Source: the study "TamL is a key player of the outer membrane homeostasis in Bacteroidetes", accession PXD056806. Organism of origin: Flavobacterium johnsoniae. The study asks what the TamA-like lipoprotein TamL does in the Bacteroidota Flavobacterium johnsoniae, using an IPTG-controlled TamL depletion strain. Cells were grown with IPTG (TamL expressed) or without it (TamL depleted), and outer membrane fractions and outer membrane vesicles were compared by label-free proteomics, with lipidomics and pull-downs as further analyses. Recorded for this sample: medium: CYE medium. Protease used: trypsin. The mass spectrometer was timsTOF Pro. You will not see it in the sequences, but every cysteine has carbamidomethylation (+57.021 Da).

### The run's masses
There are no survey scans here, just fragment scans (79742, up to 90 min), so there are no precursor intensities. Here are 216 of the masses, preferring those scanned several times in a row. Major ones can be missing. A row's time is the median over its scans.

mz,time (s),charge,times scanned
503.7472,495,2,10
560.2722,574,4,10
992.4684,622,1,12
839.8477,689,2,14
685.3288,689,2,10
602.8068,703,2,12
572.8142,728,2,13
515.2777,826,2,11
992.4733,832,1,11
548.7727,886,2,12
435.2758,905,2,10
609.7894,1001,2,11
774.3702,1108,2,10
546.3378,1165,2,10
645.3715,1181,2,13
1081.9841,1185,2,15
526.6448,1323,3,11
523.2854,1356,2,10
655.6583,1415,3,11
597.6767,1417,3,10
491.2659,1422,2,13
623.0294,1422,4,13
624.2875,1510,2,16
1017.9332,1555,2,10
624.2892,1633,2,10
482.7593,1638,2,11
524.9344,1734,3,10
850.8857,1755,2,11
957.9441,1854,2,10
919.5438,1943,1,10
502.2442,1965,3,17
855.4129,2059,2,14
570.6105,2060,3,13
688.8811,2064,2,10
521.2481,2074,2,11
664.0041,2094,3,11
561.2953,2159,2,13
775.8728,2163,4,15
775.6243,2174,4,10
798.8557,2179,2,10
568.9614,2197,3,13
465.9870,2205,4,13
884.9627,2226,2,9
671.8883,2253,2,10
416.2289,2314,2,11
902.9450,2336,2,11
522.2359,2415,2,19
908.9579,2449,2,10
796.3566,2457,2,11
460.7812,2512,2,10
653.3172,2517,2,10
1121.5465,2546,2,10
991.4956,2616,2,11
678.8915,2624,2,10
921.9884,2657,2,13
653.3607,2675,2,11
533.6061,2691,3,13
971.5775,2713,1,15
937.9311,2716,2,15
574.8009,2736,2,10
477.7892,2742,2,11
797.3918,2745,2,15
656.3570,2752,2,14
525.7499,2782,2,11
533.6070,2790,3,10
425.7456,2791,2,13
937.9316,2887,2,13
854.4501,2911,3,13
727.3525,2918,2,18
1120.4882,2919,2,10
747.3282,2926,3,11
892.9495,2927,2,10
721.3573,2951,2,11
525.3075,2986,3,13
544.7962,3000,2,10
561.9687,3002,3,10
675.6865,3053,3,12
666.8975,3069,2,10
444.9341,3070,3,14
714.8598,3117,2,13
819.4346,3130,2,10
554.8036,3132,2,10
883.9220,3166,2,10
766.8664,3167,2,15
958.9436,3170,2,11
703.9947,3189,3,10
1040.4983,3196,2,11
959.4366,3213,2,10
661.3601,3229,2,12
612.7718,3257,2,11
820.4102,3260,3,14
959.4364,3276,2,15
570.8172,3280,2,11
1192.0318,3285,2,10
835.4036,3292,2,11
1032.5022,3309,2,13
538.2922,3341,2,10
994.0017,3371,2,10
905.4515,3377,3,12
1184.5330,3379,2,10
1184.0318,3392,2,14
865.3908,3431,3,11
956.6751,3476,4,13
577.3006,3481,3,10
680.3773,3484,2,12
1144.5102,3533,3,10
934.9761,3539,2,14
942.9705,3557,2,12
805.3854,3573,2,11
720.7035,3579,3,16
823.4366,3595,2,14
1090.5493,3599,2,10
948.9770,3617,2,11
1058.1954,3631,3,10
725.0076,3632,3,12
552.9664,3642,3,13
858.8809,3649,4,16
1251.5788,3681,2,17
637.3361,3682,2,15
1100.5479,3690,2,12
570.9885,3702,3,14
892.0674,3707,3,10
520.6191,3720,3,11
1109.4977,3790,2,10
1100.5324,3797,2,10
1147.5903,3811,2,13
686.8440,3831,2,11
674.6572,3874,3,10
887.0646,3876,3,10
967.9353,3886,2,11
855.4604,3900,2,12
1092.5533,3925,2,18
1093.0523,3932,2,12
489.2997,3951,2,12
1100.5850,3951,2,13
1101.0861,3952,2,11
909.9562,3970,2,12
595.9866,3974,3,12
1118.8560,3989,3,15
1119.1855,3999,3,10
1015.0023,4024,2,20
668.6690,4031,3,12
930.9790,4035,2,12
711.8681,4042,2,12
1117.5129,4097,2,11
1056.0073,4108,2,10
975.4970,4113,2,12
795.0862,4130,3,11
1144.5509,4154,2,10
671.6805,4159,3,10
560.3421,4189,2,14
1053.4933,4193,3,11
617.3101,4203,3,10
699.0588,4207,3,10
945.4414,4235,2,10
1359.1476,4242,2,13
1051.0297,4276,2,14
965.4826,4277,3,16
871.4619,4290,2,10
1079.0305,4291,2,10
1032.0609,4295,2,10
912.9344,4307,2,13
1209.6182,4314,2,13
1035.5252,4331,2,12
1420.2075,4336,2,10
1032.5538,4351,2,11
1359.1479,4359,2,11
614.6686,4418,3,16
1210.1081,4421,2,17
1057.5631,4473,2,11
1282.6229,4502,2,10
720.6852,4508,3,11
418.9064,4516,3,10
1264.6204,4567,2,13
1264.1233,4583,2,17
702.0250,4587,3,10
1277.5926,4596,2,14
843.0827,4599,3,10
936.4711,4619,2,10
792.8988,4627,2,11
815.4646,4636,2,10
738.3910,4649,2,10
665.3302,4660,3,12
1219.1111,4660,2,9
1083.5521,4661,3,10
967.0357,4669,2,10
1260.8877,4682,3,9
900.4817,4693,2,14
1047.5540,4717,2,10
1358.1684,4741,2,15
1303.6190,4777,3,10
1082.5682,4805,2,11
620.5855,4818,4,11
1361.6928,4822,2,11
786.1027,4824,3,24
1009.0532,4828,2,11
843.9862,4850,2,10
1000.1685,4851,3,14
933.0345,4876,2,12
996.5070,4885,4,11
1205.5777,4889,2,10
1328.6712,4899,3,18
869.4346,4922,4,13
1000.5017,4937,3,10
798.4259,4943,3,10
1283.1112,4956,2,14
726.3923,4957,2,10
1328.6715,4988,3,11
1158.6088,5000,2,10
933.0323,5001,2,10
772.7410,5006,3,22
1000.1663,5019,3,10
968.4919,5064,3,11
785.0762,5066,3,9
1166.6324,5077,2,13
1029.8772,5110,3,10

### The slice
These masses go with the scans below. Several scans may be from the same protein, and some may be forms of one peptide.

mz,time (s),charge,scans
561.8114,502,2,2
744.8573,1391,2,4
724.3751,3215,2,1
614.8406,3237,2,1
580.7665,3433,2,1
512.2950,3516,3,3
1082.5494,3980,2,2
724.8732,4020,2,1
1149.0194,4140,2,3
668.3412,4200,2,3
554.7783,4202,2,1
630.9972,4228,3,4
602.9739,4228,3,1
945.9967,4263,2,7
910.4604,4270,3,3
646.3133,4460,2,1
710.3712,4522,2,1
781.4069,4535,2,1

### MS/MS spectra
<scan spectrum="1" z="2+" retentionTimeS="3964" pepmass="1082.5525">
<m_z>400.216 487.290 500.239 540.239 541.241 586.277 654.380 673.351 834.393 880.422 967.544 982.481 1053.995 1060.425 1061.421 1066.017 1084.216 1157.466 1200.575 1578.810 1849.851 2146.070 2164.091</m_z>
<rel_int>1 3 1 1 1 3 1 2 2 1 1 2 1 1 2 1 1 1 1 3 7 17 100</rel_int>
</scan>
Candidates, best first: {"QLTQDPWTDITSKYPVGSK": "toss-up, 60%"}
Assignments: 487.29 [y5]; 1578.81 [y14]; 586.28 [b5]; 2164.09 [precursor]

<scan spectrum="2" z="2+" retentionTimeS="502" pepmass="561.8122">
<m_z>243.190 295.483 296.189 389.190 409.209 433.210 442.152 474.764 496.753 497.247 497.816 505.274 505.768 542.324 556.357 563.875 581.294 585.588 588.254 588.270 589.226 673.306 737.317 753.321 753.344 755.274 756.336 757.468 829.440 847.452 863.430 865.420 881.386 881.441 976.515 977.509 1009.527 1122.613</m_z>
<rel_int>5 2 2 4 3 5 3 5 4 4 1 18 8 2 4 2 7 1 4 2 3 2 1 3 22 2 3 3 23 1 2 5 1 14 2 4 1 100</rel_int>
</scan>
Candidates, best first: {"LKKGDTADFK": "near certain, 99%"}
Assignments: 409.21 [y3 +DFK]; 581.29 [y5 +TA]; 753.34 [y7 +GD]; 881.44 [y8 +K]; 1009.53 [y9 +K]; 505.27 [y9++]; 542.32 [b5]; 829.44 [b8 +TAD]; 976.52 [b9 +F]; 863.43 [y8-H2O]; 496.75 [y9-NH3++]; 1122.61 [precursor]

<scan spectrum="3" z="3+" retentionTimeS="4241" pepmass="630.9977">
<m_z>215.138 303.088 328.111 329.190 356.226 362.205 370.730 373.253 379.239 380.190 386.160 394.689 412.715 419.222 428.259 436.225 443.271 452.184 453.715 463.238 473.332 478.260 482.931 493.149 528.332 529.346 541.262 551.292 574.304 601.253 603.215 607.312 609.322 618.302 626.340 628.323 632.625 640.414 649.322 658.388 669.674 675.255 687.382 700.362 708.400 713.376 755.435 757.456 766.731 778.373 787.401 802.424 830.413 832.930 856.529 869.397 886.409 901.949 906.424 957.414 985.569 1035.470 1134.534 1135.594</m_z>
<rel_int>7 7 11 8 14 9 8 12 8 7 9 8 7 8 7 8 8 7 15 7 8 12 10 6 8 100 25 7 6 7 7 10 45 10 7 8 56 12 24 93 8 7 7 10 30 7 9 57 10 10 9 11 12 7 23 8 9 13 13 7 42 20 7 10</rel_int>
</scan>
Candidates, best first: {"TFIATDQEEVVEGVVVR": "near certain, 99%"}
Assignments: 373.25 [y3 +VVR]; 529.35 [y5 +GV]; 658.39 [y6 +E]; 757.46 [y7 +V]; 379.24 [y7++]; 856.53 [y8 +V]; 985.57 [y9 +E]; 362.21 [b3 +TFI]; 649.32 [b6 +ATD]; 906.42 [b8 +QE]; 1035.47 [b9 +E]; 1134.53 [b10 +V]; 356.23 [y3-NH3]

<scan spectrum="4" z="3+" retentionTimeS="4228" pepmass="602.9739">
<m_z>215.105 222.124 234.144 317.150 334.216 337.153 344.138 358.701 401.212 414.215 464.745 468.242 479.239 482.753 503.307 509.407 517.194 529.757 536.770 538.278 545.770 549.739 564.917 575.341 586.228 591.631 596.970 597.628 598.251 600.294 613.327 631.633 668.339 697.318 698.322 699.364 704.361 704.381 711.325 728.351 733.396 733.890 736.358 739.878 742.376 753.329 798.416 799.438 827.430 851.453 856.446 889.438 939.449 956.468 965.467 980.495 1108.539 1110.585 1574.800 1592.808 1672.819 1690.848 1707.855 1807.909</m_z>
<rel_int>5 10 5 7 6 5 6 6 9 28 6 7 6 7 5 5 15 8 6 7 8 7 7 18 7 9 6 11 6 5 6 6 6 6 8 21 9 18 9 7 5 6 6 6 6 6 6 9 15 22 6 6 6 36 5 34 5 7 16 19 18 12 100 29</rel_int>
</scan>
Candidates, best first: {"VDEKNLQEFEELVSK": "near certain, 99%"}
Assignments: 234.14 [y2 +SK]; 575.34 [y5 +ELV]; 704.38 [y6 +E]; 851.45 [y7 +F]; 980.50 [y8 +E]; 1108.54 [y9 +Q]; 668.34 [y11++ +NL]; 1592.81 [y13 +EK]; 1707.86 [y14 +D]; 215.11 [b2 +VD]; 699.36 [b6]; 827.43 [b7 +Q]; 414.22 [b7++]; 956.47 [b8 +E]; 545.77 [y9-H2O++]; 1574.80 [y13-H2O]; 1690.85 [y14-NH3]; 939.45 [b8-NH3]; 596.97 [precursor-H2O+++]

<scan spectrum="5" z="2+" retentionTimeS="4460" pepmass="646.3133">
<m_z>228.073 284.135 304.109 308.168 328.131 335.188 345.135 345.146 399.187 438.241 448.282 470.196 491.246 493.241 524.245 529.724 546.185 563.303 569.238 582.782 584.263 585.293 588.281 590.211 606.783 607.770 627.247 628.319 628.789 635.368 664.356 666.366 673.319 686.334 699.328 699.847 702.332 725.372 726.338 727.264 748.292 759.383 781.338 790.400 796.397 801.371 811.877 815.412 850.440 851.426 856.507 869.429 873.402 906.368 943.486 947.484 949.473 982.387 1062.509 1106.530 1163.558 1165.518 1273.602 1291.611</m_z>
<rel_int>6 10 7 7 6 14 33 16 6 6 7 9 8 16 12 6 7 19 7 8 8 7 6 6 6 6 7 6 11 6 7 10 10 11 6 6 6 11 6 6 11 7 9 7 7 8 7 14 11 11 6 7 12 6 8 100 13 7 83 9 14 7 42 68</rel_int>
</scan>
Candidates, best first: {"TQDPWTDITSK": "near certain, 99%"}
Assignments: 335.19 [y3 +TSK]; 448.28 [y4 +I]; 563.30 [y5 +D]; 664.36 [y6 +T]; 850.44 [y7 +W]; 947.48 [y8 +P]; 1062.51 [y9 +D]; 345.15 [b3 +TQD]

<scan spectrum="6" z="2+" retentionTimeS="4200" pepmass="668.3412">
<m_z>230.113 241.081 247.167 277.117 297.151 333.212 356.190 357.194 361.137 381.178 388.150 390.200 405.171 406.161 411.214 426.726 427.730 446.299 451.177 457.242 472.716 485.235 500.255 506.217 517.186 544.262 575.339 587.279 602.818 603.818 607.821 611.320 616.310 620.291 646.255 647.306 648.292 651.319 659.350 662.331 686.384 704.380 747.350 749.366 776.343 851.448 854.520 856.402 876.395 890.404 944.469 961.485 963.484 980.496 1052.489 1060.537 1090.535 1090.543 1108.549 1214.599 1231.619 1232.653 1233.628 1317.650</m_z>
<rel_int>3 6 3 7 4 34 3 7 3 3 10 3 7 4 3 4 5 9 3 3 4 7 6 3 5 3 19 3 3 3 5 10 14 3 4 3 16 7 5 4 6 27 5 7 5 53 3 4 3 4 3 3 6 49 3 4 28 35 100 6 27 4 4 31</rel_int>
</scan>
Relative to scan 4, the neutral mass is about 471.23 Da lighter. Shared peaks include that scan's y5, y6, y7, y8 and y9. Shifted by that mass: that scan's b7 to 356.19 (b3 here), b8 to 485.24 (b4 here).
Candidates, best first: {"NLQEFEELVSK": "near certain, 99%"}
Assignments: 333.21 [y3 +VSK]; 446.30 [y4 +L]; 575.34 [y5 +E]; 704.38 [y6 +E]; 851.45 [y7 +F]; 980.50 [y8 +E]; 1108.55 [y9 +Q]; 611.32 [y10++ +L]; 356.19 [b3 +NLQ]; 485.24 [b4 +E]; 1090.54 [y9-H2O]; 457.24 [a4]; 277.12 [int(EF)]; 388.15 [int(EFE-H2O)]; 406.16 [int(EFE)]

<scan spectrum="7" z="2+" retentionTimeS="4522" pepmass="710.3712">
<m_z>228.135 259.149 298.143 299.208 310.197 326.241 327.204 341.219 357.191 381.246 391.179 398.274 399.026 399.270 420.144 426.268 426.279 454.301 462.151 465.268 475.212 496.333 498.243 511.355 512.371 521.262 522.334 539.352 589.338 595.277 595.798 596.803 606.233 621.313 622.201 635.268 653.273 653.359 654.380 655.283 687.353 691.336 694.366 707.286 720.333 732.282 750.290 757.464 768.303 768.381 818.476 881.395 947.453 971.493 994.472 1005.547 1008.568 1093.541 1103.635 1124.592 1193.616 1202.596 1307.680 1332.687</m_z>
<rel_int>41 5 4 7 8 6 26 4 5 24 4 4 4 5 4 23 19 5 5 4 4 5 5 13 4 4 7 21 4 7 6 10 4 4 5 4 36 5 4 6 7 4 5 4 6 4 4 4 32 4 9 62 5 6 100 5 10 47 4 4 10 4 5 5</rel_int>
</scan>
Candidates, best first: {"LNVVILDFDDEK": "near certain, 99%"}
Assignments: 391.18 [y3 +DEK]; 653.27 [y5 +FD]; 768.30 [y6 +D]; 881.40 [y7 +L]; 994.47 [y8 +I]; 1093.54 [y9 +V]; 596.80 [y10++ +V]; 228.14 [b2 +LN]; 327.20 [b3 +V]; 426.27 [b4 +V]; 539.35 [b5 +I]; 635.27 [y5-H2O]; 750.29 [y6-H2O]; 522.33 [b5-NH3]; 299.21 [a3]; 398.27 [a4]; 326.24 [int(VIL)]

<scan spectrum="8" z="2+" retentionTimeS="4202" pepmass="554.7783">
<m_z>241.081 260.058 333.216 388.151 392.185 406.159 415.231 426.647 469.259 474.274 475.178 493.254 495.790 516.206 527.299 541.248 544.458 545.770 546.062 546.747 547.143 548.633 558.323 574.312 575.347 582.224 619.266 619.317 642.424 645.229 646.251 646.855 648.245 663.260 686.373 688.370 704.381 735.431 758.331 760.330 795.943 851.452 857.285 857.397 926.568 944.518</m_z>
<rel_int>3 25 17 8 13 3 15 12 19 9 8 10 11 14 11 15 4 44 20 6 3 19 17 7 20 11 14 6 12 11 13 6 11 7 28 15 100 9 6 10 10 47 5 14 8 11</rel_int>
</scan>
Compared with scan 6, this peptide measures about 227.13 Da lighter. The peaks in common include that scan's y3, y5, y6 and y7.
Candidates, best first: {"QEFEELVSK": "near certain, 99%"}
Assignments: 333.22 [y3 +VSK]; 575.35 [y5 +EL]; 704.38 [y6 +E]; 851.45 [y7 +F]; 663.26 [b5]; 558.32 [y5-NH3]; 686.37 [y6-H2O]; 241.08 [b2-NH3]; 388.15 [b3-NH3]; 516.21 [b4-H2O]; 758.33 [b6-H2O]; 857.40 [b7-H2O]; 545.77 [precursor-H2O++]; 406.16 [int(EFE)]

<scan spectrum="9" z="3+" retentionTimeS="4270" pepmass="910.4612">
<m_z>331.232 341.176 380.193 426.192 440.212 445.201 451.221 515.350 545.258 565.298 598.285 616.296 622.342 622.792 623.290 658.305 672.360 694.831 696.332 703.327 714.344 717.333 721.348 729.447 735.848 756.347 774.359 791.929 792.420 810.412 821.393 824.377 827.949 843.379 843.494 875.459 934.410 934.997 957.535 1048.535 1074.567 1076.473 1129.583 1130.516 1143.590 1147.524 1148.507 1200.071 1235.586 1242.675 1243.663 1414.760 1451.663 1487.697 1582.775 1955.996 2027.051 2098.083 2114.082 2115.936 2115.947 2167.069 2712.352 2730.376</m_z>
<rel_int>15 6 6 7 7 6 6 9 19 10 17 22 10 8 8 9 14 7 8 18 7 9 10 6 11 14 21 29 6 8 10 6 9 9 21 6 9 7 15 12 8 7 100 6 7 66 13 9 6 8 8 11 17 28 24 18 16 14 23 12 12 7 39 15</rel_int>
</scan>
Candidates, best first: {"AAAETTASASTNAPAATLGDNNDVLAALK": "near certain, 99%"}
Assignments: 331.23 [y3 +ALK]; 515.35 [y5 +LA]; 729.45 [y7 +DV]; 843.49 [y8 +N]; 957.54 [y9 +N]; 1129.58 [y11 +GD]; 565.30 [y11++]; 1242.68 [y12 +L]; 672.36 [y13++ +T]; 1414.76 [y14 +A]; 791.93 [y16++ +PA]; 935.00 [y19++ +TNA]; 1956.00 [y20 +S]; 2027.05 [y21 +A]; 2114.08 [y22 +S]; 1143.59 [y24++ +TA]; 545.26 [b6]; 616.30 [b7 +A]; 703.33 [b8 +S]; 774.36 [b9 +A]; 1076.47 [b12 +STN]; 1147.52 [b13 +A]; 1487.70 [b17]; 2115.95 [b23]; 875.46 [y18-H2O++]; 1048.54 [y22-H2O++]; 2167.07 [y23-H2O]; 426.19 [b5-H2O]; 598.29 [b7-H2O]; 756.35 [b9-H2O]; 843.38 [b10-H2O]; 1130.52 [b13-NH3]; 1582.78 [b18-H2O]

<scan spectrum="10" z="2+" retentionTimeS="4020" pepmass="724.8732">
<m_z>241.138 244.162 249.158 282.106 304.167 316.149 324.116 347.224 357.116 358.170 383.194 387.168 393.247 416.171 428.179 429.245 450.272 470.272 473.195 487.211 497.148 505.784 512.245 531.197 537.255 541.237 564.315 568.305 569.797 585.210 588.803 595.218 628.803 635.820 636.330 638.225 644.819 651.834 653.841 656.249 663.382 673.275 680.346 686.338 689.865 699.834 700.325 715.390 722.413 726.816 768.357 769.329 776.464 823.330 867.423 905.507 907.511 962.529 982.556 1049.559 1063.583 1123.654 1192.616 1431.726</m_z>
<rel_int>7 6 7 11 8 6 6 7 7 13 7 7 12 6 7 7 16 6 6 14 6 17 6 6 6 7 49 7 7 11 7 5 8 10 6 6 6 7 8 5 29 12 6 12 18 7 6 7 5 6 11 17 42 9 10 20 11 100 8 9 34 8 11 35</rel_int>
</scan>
Candidates, best first: {"AANETGEIVNGFVK": "near certain, 99%"}
Assignments: 393.25 [y3 +FVK]; 450.27 [y4 +G]; 564.32 [y5 +N]; 663.38 [y6 +V]; 776.46 [y7 +I]; 905.51 [y8 +E]; 962.53 [y9 +G]; 1063.58 [y10 +T]; 1192.62 [y11 +E]; 653.84 [y12++ +N]; 487.21 [b5]; 673.28 [b7 +GE]; 644.82 [y12-H2O++]; 680.35 [y13-H2O++]; 656.25 [b7-NH3]; 768.36 [b8-H2O]; 769.33 [b8-NH3]; 867.42 [b9-H2O]; 304.17 [int(GFV)]

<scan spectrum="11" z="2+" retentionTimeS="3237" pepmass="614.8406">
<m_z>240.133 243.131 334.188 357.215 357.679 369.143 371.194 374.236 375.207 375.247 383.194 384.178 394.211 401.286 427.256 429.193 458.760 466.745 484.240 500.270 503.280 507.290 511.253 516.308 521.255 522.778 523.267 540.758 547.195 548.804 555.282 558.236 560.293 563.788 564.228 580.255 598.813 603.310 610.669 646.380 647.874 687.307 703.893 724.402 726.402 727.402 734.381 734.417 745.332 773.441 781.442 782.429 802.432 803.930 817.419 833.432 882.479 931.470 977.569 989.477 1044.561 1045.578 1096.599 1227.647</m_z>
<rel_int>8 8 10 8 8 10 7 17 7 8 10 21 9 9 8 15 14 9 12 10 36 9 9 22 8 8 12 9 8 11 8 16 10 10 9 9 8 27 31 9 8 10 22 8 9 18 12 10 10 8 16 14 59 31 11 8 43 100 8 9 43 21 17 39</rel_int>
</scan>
Candidates, best first: {"ALIEADIEVQK": "near certain, 99%"}
Assignments: 374.24 [y3 +VQK]; 503.28 [y4 +E]; 802.43 [y7 +ADI]; 931.47 [y8 +E]; 1044.56 [y9 +I]; 522.78 [y9++]; 427.26 [b4]; 726.40 [b7 +ADI]; 357.22 [y3-NH3]

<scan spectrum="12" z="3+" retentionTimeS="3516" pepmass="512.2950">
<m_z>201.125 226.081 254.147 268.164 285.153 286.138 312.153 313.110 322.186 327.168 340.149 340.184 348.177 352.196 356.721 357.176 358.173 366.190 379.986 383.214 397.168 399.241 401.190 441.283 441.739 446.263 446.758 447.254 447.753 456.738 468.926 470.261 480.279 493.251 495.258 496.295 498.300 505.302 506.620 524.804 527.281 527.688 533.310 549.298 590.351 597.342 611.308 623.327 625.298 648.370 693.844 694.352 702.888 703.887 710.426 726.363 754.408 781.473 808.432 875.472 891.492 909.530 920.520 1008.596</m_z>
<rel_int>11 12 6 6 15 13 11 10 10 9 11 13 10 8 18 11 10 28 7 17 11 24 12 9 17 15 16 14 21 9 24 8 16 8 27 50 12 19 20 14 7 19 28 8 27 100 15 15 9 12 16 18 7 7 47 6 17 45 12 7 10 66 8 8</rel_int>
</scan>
Candidates, best first: {"LQDIGVQALTIHAR": "near certain, 99%"}
Assignments: 383.21 [y3 +HAR]; 496.30 [y4 +I]; 597.34 [y5 +T]; 710.43 [y6 +L]; 781.47 [y7 +A]; 909.53 [y8 +Q]; 1008.60 [y9 +V]; 533.31 [y10++ +G]; 357.18 [b3 +LQD]; 470.26 [b4 +I]; 527.28 [b5 +G]; 754.41 [b7 +VQ]; 366.19 [y3-NH3]; 446.26 [y8-H2O++]; 446.76 [y8-NH3++]; 524.80 [y10-NH3++]; 702.89 [y13-NH3++]; 340.15 [b3-NH3]; 808.43 [b8-NH3]; 920.52 [b9-H2O]; 506.62 [precursor-NH3+++]; 285.15 [int(GVQ)]; 286.14 [int(DIG)]; 322.19 [int(IHA)]; 352.20 [int(TIH)]

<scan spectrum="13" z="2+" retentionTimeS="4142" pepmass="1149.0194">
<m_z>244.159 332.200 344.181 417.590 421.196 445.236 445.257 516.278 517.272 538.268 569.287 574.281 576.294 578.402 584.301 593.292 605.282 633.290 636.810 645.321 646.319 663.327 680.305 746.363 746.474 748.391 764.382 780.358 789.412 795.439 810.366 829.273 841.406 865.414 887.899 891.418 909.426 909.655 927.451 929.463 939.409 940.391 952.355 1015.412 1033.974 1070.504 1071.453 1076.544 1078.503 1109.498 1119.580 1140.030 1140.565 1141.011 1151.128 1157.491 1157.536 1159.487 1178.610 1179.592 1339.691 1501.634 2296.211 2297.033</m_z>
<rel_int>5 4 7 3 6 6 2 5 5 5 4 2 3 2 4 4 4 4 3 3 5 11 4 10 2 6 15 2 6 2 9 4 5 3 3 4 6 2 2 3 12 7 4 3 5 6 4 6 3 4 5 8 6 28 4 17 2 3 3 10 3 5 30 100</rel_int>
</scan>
Candidates, best first: {"TELTFATYNVSMESDNYSPK": "very likely, 90%"}
Assignments: 810.37 [y7]; 939.41 [y8 +E]; 1157.49 [y10 +SM]; 1033.97 [y18++]; 344.18 [b3 +TEL]; 445.24 [b4 +T]; 663.33 [b6 +FA]; 764.38 [b7 +T]; 927.45 [b8 +Y]; 1140.57 [b10 +NV]; 574.28 [b5-H2O]; 645.32 [b6-H2O]; 746.36 [b7-H2O]; 909.43 [b8-H2O]; 1140.03 [precursor-H2O++]; 2297.03 [precursor]

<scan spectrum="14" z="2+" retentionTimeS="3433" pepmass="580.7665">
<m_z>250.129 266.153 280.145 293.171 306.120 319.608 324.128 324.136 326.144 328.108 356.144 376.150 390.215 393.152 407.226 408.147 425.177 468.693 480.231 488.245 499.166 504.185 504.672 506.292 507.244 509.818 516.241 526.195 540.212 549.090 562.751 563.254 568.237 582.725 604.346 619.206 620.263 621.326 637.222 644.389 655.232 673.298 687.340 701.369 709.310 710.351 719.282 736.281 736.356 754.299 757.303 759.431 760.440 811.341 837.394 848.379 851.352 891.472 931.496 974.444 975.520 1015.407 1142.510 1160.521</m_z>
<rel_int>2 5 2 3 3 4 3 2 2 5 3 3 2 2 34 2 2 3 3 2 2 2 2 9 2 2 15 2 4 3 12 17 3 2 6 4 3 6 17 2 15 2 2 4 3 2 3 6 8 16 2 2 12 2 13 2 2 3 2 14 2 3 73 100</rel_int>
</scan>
Candidates, best first: unknown

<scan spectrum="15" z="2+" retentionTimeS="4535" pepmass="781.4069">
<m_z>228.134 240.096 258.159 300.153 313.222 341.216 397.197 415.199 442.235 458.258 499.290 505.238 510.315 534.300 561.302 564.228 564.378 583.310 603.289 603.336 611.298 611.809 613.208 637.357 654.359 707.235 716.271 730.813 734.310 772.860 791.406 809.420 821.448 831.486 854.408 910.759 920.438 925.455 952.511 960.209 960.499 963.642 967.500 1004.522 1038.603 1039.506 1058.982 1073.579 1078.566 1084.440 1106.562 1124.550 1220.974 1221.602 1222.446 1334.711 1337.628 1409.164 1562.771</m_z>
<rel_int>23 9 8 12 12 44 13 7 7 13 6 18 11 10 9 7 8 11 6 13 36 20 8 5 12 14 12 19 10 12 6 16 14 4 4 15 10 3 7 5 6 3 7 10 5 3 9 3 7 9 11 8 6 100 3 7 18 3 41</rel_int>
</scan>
Candidates, best first: {"NLIPSATDFDIIDK": "very likely, 90%"}
Assignments: 603.34 [y5]; 1124.55 [y10]; 1221.60 [y11 +P]; 611.30 [y11++]; 228.13 [b2 +NL]; 341.22 [b3 +I]; 313.22 [a3]

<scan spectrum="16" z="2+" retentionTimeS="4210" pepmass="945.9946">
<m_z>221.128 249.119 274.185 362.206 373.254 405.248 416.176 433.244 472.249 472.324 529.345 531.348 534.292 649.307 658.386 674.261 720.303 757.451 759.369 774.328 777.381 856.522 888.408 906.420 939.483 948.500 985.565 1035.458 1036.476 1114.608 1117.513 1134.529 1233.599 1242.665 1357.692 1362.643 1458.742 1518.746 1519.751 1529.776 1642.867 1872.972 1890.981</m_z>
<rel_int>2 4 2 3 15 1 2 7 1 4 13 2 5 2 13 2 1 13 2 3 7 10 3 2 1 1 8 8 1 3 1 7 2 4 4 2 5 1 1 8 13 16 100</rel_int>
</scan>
The same neutral mass as scan 3, at another charge. The peaks in common include that scan's b9, b10, y3, y5, y6, y7, y8 and y9.
Candidates, best first: {"TFIATDQEEVVEGVVVR": "near certain, 99%"}
Assignments: 274.19 [y2 +VR]; 373.25 [y3 +V]; 472.32 [y4 +V]; 529.35 [y5 +G]; 658.39 [y6 +E]; 757.45 [y7 +V]; 856.52 [y8 +V]; 985.57 [y9 +E]; 1114.61 [y10 +E]; 1242.67 [y11 +Q]; 1357.69 [y12 +D]; 1458.74 [y13 +T]; 1529.78 [y14 +A]; 1642.87 [y15 +I]; 249.12 [b2 +TF]; 362.21 [b3 +I]; 433.24 [b4 +A]; 534.29 [b5 +T]; 777.38 [b7 +DQ]; 906.42 [b8 +E]; 1035.46 [b9 +E]; 1134.53 [b10 +V]; 1233.60 [b11 +V]; 1362.64 [b12 +E]; 759.37 [b7-H2O]; 888.41 [b8-H2O]; 1117.51 [b10-NH3]; 221.13 [a2]; 405.25 [a4]; 1890.98 [precursor]; 416.18 [int(ATDQ)]

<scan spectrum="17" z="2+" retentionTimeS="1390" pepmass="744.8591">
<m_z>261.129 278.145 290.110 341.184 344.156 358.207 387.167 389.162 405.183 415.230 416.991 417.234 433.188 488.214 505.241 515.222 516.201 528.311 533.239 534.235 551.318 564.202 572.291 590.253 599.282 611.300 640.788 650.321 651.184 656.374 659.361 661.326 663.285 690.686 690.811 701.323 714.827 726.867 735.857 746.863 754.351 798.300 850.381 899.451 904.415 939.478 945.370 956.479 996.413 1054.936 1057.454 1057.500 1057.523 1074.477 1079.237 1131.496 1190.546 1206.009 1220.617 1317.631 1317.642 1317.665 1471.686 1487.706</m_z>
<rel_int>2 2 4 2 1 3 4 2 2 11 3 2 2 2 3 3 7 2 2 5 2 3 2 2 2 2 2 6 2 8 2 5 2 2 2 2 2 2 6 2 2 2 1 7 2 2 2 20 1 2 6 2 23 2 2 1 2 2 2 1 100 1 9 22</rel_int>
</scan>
Candidates, best first: {"GNPYTGQDQIGPNK": "near certain, 99%"}
Assignments: 358.21 [y3 +PNK]; 415.23 [y4 +G]; 528.31 [y5 +I]; 656.37 [y6 +Q]; 899.45 [y8 +QD]; 956.48 [y9 +G]; 1057.52 [y10 +T]; 1317.64 [y12 +PY]; 533.24 [b5]; 590.25 [b6 +G]; 1074.48 [b10]; 1131.50 [b11 +G]; 341.18 [y3-NH3]; 650.32 [y12-H2O++]; 515.22 [b5-H2O]; 516.20 [b5-NH3]; 1057.45 [b10-NH3]; 505.24 [a5]; 735.86 [precursor-H2O++]

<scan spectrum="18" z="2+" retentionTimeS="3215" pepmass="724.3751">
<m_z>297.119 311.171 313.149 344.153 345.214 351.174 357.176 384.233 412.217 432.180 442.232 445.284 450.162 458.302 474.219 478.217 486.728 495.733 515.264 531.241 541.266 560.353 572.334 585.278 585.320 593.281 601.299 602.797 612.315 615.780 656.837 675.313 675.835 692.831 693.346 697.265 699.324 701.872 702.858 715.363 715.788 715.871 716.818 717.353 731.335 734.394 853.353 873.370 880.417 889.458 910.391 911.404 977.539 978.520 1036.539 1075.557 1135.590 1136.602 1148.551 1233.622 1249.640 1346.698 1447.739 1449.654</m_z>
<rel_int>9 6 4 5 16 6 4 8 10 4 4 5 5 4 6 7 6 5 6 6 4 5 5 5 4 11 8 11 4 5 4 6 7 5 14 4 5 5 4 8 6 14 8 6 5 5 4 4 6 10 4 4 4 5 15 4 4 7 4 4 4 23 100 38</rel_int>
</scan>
Candidates, best first: {"TPNVFDNTTITPK": "near certain, 99%"}
Assignments: 345.21 [y3 +TPK]; 458.30 [y4 +I]; 889.46 [y8]; 1036.54 [y9 +F]; 1135.59 [y10 +V]; 1249.64 [y11 +N]; 1346.70 [y12 +P]; 313.15 [b3 +TPN]; 412.22 [b4 +V]; 541.27 [b5-H2O]; 715.36 [precursor-H2O++]; 715.87 [precursor-NH3++]; 1447.74 [precursor]; 311.17 [int(PNV)]

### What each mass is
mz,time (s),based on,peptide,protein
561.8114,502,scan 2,LKKGDTADFK,30S ribosomal protein S1 (A0A1M6TFV7)
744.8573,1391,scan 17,GNPYTGQDQIGPNK,Hydrolase (A0A1J7BS94)
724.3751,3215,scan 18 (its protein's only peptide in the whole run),TPNVFDNTTITPK,Secreted protein (A0A1M7BS71) (rests on one peptide)
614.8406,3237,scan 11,ALIEADIEVQK,30S ribosomal protein S1 (A0A1M6TFV7)
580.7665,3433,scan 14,no label,-
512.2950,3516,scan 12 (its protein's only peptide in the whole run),LQDIGVQALTIHAR,tRNA-dihydrouridine synthase (A0A1M6PXD2) (rests on one peptide)
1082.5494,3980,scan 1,QLTQDPWTDITSKYPVGSK (uncertain),"30S ribosomal protein S1 (A0A1M6TFV7), if the peptide is right"
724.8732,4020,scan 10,AANETGEIVNGFVK,30S ribosomal protein S1 (A0A1M6TFV7)
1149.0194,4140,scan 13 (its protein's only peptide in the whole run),TELTFATYNVSMESDNYSPK,Endonuclease/Exonuclease/phosphatase family protein (A0A1M5MGS0) (rests on one peptide)
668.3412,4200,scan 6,NLQEFEELVSK,30S ribosomal protein S1 (A0A1M6TFV7)
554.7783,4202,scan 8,QEFEELVSK,30S ribosomal protein S1 (A0A1M6TFV7)
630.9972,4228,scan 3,TFIATDQEEVVEGVVVR,30S ribosomal protein S1 (A0A1M6TFV7)
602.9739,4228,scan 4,VDEKNLQEFEELVSK,30S ribosomal protein S1 (A0A1M6TFV7)
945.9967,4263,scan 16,TFIATDQEEVVEGVVVR,30S ribosomal protein S1 (A0A1M6TFV7)
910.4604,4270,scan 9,AAAETTASASTNAPAATLGDNNDVLAALK,30S ribosomal protein S1 (A0A1M6TFV7)
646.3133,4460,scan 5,TQDPWTDITSK,30S ribosomal protein S1 (A0A1M6TFV7)
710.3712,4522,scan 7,LNVVILDFDDEK,30S ribosomal protein S1 (A0A1M6TFV7)
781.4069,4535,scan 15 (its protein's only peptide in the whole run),NLIPSATDFDIIDK,Cystathionine beta-synthase (A0A1M7BDV7) (rests on one peptide)

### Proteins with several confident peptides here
- Scans 2, 3, 4, 5, 6, 7, 8, 9, 10, 11 and 16: 10 peptides of 30S ribosomal protein S1 (SAMN05444388_11595, A0A1M6TFV7). These scans cover residues 27-58, 125-138, 197-207, 266-277, 375-385, 516-525 and 554-582 of its 591 residues. Scan 1 may belong here too.